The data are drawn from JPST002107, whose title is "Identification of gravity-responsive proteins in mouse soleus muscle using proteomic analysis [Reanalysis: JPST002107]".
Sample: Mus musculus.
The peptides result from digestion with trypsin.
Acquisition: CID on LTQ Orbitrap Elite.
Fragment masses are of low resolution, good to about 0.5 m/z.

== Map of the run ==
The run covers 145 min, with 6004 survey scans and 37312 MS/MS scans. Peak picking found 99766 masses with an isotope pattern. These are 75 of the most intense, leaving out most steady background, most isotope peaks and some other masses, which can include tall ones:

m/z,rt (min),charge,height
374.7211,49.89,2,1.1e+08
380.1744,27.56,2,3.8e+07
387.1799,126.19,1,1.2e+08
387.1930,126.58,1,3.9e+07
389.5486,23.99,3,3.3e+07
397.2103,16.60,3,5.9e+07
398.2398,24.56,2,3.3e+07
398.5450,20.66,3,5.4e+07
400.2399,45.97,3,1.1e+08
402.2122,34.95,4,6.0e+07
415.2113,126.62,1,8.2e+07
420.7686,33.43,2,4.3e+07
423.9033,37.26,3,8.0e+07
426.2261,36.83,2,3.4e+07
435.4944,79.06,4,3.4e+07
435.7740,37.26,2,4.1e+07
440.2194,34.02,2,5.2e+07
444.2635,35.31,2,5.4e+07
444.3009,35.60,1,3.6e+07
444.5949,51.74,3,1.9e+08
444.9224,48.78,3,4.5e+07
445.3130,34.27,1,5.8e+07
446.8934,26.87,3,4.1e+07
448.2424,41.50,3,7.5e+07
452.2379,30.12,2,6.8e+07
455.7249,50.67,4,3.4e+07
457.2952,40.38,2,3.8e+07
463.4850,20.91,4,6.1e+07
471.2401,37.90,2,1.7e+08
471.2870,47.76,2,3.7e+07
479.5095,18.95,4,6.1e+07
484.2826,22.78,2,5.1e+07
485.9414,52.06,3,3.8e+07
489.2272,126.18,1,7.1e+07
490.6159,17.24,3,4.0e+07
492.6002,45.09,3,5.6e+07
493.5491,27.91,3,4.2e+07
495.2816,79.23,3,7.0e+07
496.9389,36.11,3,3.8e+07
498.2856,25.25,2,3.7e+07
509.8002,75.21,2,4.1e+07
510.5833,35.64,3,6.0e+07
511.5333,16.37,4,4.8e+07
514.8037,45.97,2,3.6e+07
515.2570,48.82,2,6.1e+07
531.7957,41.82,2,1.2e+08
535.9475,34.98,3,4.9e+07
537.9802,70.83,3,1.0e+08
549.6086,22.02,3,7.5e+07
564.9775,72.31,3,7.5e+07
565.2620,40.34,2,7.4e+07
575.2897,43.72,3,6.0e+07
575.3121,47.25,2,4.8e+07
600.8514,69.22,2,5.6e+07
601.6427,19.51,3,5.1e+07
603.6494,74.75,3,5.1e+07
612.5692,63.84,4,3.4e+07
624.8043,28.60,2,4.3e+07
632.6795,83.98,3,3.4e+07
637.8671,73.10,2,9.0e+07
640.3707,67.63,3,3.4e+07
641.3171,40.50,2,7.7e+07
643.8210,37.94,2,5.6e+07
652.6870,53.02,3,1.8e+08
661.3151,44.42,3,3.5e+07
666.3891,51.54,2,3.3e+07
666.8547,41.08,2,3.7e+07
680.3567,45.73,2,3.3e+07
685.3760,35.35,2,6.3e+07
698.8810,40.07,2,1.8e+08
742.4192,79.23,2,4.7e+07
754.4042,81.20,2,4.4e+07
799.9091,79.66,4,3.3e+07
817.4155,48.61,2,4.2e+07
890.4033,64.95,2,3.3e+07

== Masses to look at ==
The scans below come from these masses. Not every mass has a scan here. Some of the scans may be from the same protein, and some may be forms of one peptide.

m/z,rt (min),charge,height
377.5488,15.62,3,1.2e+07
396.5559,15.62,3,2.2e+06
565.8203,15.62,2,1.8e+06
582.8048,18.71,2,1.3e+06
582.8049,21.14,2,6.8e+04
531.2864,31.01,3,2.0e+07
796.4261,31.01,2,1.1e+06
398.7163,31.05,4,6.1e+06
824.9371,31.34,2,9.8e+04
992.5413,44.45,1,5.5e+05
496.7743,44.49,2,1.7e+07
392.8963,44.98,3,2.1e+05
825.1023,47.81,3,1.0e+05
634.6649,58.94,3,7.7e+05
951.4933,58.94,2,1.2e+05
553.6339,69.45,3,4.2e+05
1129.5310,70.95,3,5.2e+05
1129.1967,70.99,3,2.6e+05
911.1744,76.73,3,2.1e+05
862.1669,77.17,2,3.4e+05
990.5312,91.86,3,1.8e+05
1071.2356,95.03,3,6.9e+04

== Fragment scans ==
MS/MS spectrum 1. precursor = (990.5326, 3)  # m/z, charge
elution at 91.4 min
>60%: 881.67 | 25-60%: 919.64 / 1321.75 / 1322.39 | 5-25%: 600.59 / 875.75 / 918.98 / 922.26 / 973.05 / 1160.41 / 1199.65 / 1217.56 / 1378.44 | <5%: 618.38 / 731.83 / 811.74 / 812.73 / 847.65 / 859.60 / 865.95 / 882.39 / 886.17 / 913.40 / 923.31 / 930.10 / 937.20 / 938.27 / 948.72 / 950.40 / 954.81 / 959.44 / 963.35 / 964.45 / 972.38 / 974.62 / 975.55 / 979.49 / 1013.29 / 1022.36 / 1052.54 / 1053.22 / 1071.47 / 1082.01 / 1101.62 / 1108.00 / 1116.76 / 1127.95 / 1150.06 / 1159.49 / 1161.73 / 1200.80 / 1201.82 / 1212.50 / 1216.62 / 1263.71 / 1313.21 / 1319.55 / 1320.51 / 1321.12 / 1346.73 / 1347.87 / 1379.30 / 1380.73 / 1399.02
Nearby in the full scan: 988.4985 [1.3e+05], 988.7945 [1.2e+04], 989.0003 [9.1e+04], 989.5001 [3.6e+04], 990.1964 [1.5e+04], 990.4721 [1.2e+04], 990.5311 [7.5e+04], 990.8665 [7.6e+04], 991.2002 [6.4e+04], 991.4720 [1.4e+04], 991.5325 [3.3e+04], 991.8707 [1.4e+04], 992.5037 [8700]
Fragment assignments:
618.38,y6
859.60,y8
974.62,y9
1199.65,y11
600.59,y11(2+)
922.26,y16(2+)
1052.54,y18(2+)
1116.76,y19(2+)
1160.41,y20(2+)
1216.62,y21(2+)
1321.75,y23(2+)
881.67,y23(3+)
1378.44,y24(2+)
919.64,y24(3+)
886.17,b15(2+)
1200.80,y11 M+1
Candidate: TIIPLISQC[Carbamidomethyl]TPK[Carbamidomethyl]VDFPQDQLATLTGR
Confidence: 0.50
Competing matches: TIIPLISQC[Carbamidomethyl]TPKVD[Carbamidomethyl]FPQDQLATLTGR (0.20)
From: Malate dehydrogenase, mitochondrial (Mdh2, P08249), if the peptide is right

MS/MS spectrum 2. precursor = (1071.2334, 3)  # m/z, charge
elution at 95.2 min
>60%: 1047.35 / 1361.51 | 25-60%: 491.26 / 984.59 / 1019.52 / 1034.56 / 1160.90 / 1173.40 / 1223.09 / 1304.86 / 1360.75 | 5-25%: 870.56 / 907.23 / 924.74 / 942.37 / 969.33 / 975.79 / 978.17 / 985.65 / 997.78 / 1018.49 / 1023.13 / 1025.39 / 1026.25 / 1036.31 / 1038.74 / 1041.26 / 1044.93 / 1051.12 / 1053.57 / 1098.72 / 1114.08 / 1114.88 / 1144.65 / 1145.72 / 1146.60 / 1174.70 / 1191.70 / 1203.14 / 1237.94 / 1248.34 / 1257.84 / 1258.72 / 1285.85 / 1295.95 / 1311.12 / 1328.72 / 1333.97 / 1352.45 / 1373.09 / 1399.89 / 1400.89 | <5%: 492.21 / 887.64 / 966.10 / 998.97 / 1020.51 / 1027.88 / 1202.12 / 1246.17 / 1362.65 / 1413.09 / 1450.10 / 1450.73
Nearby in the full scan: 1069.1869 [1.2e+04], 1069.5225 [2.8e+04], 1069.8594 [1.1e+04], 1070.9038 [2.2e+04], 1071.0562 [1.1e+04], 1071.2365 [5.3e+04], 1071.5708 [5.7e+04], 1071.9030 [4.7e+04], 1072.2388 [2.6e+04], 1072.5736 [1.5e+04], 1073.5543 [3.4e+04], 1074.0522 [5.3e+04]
Fragment assignments:
491.26,y4
887.64,y8
984.59,y9
1144.65,y10
1257.84,y11
1328.72,y12
1399.89,y13
1285.85,y25(2+)
942.37,b19(2+)
978.17,b20(2+)
1034.56,b21(2+)
1114.88,b22(2+)
1191.70,b24(2+)
1248.34,b25(2+)
1304.86,b26(2+)
1361.51,b27(2+)
1295.95,b26-H2O(2+)
1352.45,b27-H2O(2+)
492.21,y4 M+1
985.65,y9 M+1
1145.72,y10 M+1
1258.72,y11 M+1
Candidate: ASLQELDLSSN[Deamidated]KLGNAGIAALC[Carbamidomethyl]PGLLLPSC[Carbamidomethyl]K
Confidence: 0.40
Competing matches: ASLQELDLSSNKLGN[Deamidated]AGIAALC[Carbamidomethyl]PGLLLPSC[Carbamidomethyl]K (0.35)
From: Ribonuclease inhibitor (Rnh1, Q91VI7), if the peptide is right

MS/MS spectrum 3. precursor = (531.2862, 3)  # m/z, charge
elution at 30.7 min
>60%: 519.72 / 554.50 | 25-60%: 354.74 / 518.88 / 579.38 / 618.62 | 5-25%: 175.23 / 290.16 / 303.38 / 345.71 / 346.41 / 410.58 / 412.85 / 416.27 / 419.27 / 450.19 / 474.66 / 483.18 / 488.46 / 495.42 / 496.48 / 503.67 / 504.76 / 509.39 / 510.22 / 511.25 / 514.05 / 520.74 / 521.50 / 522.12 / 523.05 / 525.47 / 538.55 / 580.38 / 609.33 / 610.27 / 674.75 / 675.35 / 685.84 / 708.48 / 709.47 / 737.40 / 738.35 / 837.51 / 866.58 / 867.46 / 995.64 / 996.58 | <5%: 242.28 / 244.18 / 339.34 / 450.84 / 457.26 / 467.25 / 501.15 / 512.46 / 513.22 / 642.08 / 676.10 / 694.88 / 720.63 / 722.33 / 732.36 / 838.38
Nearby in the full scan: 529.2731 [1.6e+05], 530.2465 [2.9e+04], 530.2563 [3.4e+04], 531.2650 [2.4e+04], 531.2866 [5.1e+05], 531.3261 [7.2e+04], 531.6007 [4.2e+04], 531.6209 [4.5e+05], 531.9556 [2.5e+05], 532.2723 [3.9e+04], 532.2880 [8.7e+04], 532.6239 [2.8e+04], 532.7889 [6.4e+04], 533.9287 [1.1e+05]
Fragment assignments:
175.23,y1
303.38,y2
416.27,y3
579.38,y4
290.16,y4(2+)
708.48,y5
354.74,y5(2+)
837.51,y6
419.27,y6(2+)
518.88,y8(2+)
554.50,y9(2+)
618.62,y10(2+)
674.75,y11(2+)
488.46,y12(3+)
244.18,b2
467.25,b4-H2O
737.40,b7-H2O
609.33,b6-H2O or y10-H2O(2+)
525.47,precursor-H2O(3+)
580.38,y4 M+1
838.38,y6 M+1
Candidate: ENLKAAQEEYIKR
Confidence: 0.99
From: Fructose-bisphosphate aldolase A (Aldoa, P05064)

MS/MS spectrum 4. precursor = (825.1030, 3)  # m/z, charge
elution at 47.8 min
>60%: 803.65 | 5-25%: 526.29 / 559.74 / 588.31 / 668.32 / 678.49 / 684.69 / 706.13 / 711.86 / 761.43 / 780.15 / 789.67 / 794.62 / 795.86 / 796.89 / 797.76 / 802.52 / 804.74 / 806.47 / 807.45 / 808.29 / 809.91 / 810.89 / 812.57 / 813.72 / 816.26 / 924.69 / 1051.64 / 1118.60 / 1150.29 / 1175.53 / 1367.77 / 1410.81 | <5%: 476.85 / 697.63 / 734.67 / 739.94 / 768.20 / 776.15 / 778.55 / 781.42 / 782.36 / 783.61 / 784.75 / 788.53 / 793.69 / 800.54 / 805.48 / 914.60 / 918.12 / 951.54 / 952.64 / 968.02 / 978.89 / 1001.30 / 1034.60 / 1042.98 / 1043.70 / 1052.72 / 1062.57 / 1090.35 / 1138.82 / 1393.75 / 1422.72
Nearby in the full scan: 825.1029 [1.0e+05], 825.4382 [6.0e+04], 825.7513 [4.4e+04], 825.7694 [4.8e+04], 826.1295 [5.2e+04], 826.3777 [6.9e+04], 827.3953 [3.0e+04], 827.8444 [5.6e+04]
Fragment assignments:
806.47,y6
1118.60,y9
559.74,y9(2+)
1175.53,y10
588.31,y10(2+)
668.32,y11(2+)
1422.72,y12
711.86,y12(2+)
796.89,y14(2+)
952.64,b8
1051.64,b9
1138.82,b10
678.49,b12(2+)
914.60,b16(2+)
1150.29,b20(2+)
807.45,y6 M+1
1052.72,b9 M+1
Candidate: [Carbamidomethyl]-KLVKEIIAVSC[Carbamidomethyl]GPSQC[Carbamidomethyl]QETIR
Confidence: 0.25
Competing matches: KLVKE[Carbamidomethyl]IIAVSC[Carbamidomethyl]GPSQC[Carbamidomethyl]QETIR (0.15); KLVK[Carbamidomethyl]EIIAVSC[Carbamidomethyl]GPSQC[Carbamidomethyl]QETIR (0.15); K[Carbamidomethyl]LVKEIIAVSC[Carbamidomethyl]GPSQC[Carbamidomethyl]QETIR (0.15)
From: Electron transfer flavoprotein subunit beta (Etfb, Q9DCW4), if the peptide is right

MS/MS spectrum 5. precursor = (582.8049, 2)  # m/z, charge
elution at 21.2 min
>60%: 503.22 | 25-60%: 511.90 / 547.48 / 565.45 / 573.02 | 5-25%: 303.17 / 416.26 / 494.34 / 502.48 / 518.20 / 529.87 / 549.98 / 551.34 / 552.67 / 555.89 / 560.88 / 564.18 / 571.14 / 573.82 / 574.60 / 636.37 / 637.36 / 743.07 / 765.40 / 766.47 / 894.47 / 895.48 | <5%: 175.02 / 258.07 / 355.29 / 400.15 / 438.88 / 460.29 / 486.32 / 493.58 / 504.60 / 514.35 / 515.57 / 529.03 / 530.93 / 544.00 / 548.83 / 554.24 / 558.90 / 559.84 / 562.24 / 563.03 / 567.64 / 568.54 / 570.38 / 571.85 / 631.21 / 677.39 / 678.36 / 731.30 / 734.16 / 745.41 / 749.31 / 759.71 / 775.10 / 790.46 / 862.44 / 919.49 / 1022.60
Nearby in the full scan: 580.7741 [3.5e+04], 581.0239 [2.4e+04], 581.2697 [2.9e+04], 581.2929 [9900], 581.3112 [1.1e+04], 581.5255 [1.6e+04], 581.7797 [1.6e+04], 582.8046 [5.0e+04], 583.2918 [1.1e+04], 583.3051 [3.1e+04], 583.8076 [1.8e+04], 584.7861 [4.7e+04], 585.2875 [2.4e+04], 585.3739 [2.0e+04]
Fragment assignments: no assignments
Candidate: no confident match

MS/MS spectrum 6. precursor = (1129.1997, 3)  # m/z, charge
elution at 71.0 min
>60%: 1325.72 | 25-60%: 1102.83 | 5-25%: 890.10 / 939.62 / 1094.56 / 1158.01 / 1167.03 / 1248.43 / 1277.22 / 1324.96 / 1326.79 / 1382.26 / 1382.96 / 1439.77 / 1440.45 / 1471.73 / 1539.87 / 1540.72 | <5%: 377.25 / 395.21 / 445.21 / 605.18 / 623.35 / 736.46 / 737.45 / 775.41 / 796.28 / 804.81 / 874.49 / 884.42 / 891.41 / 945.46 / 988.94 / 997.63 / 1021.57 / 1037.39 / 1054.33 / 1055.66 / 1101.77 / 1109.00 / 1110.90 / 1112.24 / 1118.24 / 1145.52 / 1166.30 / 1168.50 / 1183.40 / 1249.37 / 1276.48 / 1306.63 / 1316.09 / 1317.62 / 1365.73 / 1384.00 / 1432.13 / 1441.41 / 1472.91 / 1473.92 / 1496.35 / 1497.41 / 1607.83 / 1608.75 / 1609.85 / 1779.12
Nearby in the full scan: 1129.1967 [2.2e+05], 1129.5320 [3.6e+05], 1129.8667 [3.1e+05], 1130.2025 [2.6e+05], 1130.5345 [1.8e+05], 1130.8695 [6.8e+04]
Fragment assignments:
775.41,y8
874.49,y9
945.46,y10
1471.73,y16
1608.75,y17
804.81,y17(2+)
890.10,y19(2+)
939.62,y20(2+)
1167.03,y24(2+)
1248.43,y25(2+)
1276.48,y26(2+)
1324.96,y27(2+)
1382.26,y28(2+)
1439.77,y29(2+)
1496.35,y30(2+)
1539.87,y31(2+)
623.35,b5
891.41,b8
1054.33,b9
377.25,b3-H2O
1037.39,b9-NH3
1158.01,y24-H2O(2+) or y24-NH3(2+)
1472.91,y16 M+1
1609.85,y17 M+1
Candidate: C[Carbamidomethyl]FSIDNPGYEPEVVAVHPGGDTVAVGGTDGNVR
Confidence: 0.99
From: WD repeat-containing protein 1 (Wdr1, O88342)

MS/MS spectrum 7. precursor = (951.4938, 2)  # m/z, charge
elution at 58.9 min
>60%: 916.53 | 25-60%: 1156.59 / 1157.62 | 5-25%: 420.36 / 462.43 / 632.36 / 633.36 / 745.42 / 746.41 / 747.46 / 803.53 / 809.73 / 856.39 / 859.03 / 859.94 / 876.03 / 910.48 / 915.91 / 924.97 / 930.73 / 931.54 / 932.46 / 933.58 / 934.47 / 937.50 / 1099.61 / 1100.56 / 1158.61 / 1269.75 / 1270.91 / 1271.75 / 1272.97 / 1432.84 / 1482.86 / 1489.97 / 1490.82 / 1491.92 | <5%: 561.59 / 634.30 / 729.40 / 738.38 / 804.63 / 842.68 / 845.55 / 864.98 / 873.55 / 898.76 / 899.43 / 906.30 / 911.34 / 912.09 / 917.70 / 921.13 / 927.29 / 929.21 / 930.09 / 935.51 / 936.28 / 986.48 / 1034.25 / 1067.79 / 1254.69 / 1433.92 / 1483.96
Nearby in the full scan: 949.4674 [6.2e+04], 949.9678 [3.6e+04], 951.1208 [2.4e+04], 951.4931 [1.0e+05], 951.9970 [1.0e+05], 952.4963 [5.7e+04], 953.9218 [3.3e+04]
Fragment assignments:
420.36,y3
632.36,y5
745.42,y6
873.55,y7
1099.61,y9
1156.59,y10
1269.75,y11
1432.84,y12
1489.97,y13
809.73,y14(2+)
859.03,y15(2+)
915.91,y16(2+)
633.36,b6
746.41,b7
803.53,b8
1270.91,b12
1482.86,b14
856.39,y7-NH3
729.40,b7-NH3
634.30,b6 M+1
747.46,b7 M+1
804.63,b8 M+1
1100.56,y9 M+1
1271.75,b12 M+1
1433.92,y12 M+1
1483.96,b14 M+1
1490.82,y13 M+1
Candidate: ANVKGYLGPEQLPDC[Carbamidomethyl]LK
Confidence: 0.99
From: Malate dehydrogenase, mitochondrial (Mdh2, P08249)

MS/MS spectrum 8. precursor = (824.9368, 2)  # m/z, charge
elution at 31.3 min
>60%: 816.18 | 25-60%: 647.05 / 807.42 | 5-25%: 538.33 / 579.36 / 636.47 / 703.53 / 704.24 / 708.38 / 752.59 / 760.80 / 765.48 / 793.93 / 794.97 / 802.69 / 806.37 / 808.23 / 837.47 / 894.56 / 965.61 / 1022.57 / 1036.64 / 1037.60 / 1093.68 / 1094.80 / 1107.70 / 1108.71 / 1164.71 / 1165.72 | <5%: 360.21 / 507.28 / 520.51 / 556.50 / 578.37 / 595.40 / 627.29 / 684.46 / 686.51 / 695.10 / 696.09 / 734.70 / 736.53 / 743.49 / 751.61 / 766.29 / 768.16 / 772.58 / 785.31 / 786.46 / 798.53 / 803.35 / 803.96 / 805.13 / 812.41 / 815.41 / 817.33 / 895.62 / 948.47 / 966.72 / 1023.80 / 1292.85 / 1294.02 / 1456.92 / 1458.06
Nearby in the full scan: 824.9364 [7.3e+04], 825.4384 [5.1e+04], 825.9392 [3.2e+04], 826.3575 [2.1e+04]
Fragment assignments: no assignments
Candidate: unknown

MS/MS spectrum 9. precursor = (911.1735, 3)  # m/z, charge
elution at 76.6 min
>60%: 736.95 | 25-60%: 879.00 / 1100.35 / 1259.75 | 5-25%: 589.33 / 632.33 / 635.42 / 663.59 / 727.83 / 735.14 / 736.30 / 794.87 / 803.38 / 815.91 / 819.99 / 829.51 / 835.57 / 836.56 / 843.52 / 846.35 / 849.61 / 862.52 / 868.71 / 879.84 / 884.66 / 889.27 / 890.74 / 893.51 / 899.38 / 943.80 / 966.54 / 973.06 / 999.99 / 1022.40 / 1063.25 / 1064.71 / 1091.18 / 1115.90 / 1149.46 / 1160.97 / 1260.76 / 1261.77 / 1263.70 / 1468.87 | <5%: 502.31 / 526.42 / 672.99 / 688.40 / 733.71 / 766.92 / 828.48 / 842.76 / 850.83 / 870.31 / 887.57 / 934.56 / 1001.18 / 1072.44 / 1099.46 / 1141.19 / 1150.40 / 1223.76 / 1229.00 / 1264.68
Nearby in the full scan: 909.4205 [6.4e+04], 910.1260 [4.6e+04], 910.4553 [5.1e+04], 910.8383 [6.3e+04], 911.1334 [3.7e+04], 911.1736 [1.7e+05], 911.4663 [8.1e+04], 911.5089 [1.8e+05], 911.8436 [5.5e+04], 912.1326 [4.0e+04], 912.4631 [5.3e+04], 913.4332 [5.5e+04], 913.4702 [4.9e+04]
Fragment assignments:
526.42,y6
835.57,y9
934.56,y10
688.40,y14(2+)
736.95,y15(2+)
943.80,y19(2+)
999.99,y20(2+)
1064.71,y21(2+)
1100.35,y22(2+)
1149.46,y23(2+)
849.61,y25(3+)
846.35,b8
1259.75,b12
899.38,b17(2+)
736.30,b21(3+)
819.99,b24(3+)
862.52,b26(3+)
828.48,b8-H2O
829.51,b8-NH3
890.74,b17-H2O(2+)
843.52,b25(3+) or y25-H2O(3+)
836.56,y9 M+1
1260.76,b12 M+1
Candidate: ANTFVAELKGLDPARVN[Deamidated]VPVIGGHAGK
Confidence: 0.85
From: Malate dehydrogenase, mitochondrial (Mdh2, P08249)

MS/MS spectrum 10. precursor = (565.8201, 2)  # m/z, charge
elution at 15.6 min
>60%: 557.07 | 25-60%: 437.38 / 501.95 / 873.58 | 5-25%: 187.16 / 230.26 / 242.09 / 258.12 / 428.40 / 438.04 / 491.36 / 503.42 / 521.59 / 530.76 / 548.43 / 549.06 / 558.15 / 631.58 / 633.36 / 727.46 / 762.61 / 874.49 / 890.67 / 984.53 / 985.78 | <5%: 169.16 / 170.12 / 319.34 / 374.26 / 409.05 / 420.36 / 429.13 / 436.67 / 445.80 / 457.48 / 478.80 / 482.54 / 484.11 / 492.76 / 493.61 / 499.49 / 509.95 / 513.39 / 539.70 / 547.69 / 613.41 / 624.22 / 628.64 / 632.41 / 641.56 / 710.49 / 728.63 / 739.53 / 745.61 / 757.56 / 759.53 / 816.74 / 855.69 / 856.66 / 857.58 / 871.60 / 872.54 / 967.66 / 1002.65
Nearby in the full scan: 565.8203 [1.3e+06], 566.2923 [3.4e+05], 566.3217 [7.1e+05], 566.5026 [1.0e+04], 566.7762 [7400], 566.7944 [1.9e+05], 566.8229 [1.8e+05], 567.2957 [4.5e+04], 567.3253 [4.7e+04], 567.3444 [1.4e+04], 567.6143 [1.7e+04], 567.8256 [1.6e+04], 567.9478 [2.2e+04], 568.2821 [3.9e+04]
Fragment assignments:
374.26,y3
503.42,y4
631.58,y5
759.53,y6
873.58,y8
437.38,y8(2+)
530.76,y9(2+)
258.12,b2
757.56,b7
871.60,b8
984.53,b9
613.41,y5-H2O
855.69,y8-H2O
521.59,y9-H2O(2+)
739.53,b7-H2O
967.66,b9-NH3
230.26,a2
557.07,precursor-H2O(2+)
632.41,y5 M+1
874.49,y8 M+1
Candidate: AWGGKKENLK
Confidence: 0.99
From: Fructose-bisphosphate aldolase A (Aldoa, P05064)

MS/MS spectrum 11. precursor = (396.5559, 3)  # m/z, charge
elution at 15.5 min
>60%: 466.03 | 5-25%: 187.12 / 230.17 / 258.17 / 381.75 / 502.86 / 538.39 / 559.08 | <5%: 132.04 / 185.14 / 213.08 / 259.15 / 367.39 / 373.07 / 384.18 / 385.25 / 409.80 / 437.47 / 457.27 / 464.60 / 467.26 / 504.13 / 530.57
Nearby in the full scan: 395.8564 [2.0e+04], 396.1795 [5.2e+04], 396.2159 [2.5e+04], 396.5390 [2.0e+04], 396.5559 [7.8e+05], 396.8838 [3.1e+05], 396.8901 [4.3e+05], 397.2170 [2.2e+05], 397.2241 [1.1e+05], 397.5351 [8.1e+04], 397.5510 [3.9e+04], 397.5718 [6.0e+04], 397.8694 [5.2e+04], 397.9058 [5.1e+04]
Fragment assignments:
437.47,y7(2+)
466.03,y8(2+)
559.08,y9(2+)
373.07,y9(3+)
258.17,b2
464.60,b8(2+)
Candidate: AWGGKK[Carbamidomethyl]ENLK
Confidence: 0.30
Competing matches: AWGGK[Carbamidomethyl]KENLK (0.30); AWGGKKE[Carbamidomethyl]NLK (0.10)
From: Fructose-bisphosphate aldolase A (Aldoa, P05064), if the peptide is right

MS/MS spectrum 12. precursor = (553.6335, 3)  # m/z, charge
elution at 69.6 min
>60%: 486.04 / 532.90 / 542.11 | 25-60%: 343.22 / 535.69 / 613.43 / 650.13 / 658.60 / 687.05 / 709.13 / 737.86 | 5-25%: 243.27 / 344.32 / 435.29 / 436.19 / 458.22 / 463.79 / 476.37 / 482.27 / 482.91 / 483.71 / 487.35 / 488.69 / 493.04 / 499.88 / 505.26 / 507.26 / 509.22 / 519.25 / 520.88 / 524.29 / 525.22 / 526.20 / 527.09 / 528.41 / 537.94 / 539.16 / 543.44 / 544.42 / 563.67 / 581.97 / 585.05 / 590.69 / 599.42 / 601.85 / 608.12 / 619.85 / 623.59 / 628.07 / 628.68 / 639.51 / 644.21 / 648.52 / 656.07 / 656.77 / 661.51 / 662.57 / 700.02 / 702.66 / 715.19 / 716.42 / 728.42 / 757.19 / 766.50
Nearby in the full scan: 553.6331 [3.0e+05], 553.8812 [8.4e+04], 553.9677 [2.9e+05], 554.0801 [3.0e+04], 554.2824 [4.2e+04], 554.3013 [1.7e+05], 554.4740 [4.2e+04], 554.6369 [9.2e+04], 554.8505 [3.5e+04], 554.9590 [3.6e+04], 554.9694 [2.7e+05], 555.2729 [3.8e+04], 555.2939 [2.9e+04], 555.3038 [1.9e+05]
Compared with scan 9, this peptide measures about 1072.62 Da lighter. Moved by the same mass, divided by the ion's charge: scan 9's y20(2+) to 463.79 (y8(2+) here), y21(2+) to 528.41 (y9(2+) here), y22(2+) to 563.67 (y10(2+) here), y23(2+) to 613.43 (y11(2+) here).
Fragment assignments:
343.22,y3
458.22,y4
463.79,y8(2+)
528.41,y9(2+)
563.67,y10(2+)
613.43,y11(2+)
687.05,y12(2+)
737.86,y13(2+)
505.26,a5
Candidate: ANTFVAELK[Carbamidomethyl]GLDPAR
Confidence: 0.60
Competing matches: [Carbamidomethyl]-ANTFVAELKGLDPAR (0.10)
From: Malate dehydrogenase, mitochondrial (Mdh2, P08249), if the peptide is right

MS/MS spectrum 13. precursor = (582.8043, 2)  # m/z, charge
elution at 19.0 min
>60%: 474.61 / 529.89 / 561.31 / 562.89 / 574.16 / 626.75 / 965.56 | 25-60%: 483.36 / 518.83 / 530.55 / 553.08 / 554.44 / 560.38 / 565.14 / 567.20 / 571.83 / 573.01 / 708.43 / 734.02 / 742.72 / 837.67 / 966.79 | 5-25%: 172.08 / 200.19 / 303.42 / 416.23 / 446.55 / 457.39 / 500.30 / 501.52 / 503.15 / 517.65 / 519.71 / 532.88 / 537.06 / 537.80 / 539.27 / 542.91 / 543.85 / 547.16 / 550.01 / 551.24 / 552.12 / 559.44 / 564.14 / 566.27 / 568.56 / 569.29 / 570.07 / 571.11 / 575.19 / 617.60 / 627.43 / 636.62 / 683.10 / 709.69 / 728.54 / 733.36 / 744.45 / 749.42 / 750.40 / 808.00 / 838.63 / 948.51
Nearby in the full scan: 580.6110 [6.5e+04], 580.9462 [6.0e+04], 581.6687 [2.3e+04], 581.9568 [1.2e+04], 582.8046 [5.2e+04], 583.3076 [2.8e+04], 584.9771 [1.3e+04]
Against scan 3, this peptide measures about 427.24 Da lighter. Recurring here: that scan's y2, y3, y5, y6 and y8(2+).
Fragment assignments:
303.42,y2
416.23,y3
708.43,y5
837.67,y6
965.56,y7
483.36,y7(2+)
518.83,y8(2+)
200.19,b2
457.39,b4
749.42,b6
948.51,y7-NH3
569.29,b5-NH3
172.08,a2
574.16,precursor-H2O(2+)
838.63,y6 M+1
Candidate: [Carbamidomethyl]-AAQEEYIKR
Confidence: 0.55
From: Fructose-bisphosphate aldolase A (Aldoa, P05064), if the peptide is right

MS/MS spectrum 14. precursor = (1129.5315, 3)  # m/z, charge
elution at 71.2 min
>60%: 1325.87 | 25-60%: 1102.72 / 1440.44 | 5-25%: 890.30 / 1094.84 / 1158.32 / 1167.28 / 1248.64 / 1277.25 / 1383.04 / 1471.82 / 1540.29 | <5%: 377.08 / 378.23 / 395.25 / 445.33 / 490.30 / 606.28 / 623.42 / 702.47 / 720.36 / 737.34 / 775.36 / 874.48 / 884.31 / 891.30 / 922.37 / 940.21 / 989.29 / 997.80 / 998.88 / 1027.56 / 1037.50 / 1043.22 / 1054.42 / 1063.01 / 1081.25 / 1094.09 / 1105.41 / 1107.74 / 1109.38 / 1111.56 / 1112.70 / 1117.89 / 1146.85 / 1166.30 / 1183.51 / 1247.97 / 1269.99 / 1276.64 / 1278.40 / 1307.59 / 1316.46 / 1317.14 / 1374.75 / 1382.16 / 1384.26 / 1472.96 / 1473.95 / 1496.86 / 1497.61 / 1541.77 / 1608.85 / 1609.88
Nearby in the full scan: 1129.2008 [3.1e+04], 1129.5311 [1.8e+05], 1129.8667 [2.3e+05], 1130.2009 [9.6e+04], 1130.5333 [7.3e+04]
Fragment assignments: no assignments
Candidate: unidentified

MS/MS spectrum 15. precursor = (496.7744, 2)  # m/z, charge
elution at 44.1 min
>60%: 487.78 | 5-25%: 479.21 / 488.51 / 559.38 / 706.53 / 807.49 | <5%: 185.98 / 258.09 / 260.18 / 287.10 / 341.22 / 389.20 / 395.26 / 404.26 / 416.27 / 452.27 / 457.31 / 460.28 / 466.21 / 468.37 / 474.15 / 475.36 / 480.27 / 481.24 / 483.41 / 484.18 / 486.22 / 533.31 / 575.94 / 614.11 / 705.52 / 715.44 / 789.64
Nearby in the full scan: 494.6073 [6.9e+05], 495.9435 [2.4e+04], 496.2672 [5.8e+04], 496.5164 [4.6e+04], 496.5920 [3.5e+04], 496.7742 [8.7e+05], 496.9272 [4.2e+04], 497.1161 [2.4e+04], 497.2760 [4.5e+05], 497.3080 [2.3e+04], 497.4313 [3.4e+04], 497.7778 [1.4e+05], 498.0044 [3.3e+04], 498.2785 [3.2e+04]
Fragment assignments:
260.18,y2
389.20,y3
460.28,y4
559.38,y5
706.53,y6
807.49,y7
185.98,b2
533.31,b5
395.26,y7-H2O(2+)
487.78,precursor-H2O(2+)
488.51,precursor-NH3(2+)
Candidate: ANTFVAELK
Confidence: 0.99
From: Malate dehydrogenase, mitochondrial (Mdh2, P08249)

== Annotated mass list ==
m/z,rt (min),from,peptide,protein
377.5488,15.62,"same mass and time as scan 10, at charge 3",AWGGKKENLK,Aldoa
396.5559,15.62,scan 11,AWGGKK[Carbamidomethyl]ENLK (only a guess),"Aldoa, if the peptide is right"
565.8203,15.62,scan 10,AWGGKKENLK,Aldoa
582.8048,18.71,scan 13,[Carbamidomethyl]-AAQEEYIKR (uncertain),"Aldoa, if the peptide is right"
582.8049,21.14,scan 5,unknown,-
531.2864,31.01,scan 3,ENLKAAQEEYIKR,Aldoa
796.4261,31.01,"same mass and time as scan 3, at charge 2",ENLKAAQEEYIKR,Aldoa
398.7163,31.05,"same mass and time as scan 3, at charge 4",ENLKAAQEEYIKR,Aldoa
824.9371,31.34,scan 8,unknown,-
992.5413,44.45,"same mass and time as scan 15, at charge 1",ANTFVAELK,Mdh2
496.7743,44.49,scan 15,ANTFVAELK,Mdh2
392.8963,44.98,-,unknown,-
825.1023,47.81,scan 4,[Carbamidomethyl]-KLVKEIIAVSC[Carbamidomethyl]GPSQC[Carbamidomethyl]QETIR (only a guess),"Etfb, if the peptide is right"
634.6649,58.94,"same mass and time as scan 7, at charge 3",ANVKGYLGPEQLPDC[Carbamidomethyl]LK,Mdh2
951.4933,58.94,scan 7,ANVKGYLGPEQLPDC[Carbamidomethyl]LK,Mdh2
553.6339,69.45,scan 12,ANTFVAELK[Carbamidomethyl]GLDPAR (uncertain),"Mdh2, if the peptide is right"
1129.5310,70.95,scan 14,unknown,-
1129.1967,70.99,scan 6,C[Carbamidomethyl]FSIDNPGYEPEVVAVHPGGDTVAVGGTDGNVR,Wdr1
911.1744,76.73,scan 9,ANTFVAELKGLDPARVN[Deamidated]VPVIGGHAGK,Mdh2
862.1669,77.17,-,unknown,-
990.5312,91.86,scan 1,TIIPLISQC[Carbamidomethyl]TPK[Carbamidomethyl]VDFPQDQLATLTGR (uncertain),"Mdh2, if the peptide is right"
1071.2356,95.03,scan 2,ASLQELDLSSN[Deamidated]KLGNAGIAALC[Carbamidomethyl]PGLLLPSC[Carbamidomethyl]K (only a guess),"Rnh1, if the peptide is right"

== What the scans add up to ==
- Scans 3 and 10: 2 peptides of Fructose-bisphosphate aldolase A (Aldoa, P05064). These scans cover residues 313-331 of its 364 residues. Scans 11 and 13 may belong here too.
- Scans 7, 9 and 15: 3 peptides of Malate dehydrogenase, mitochondrial (Mdh2, P08249). These scans cover residues 75-91 and 177-203 of its 338 residues. Scans 1 and 12 may belong here too.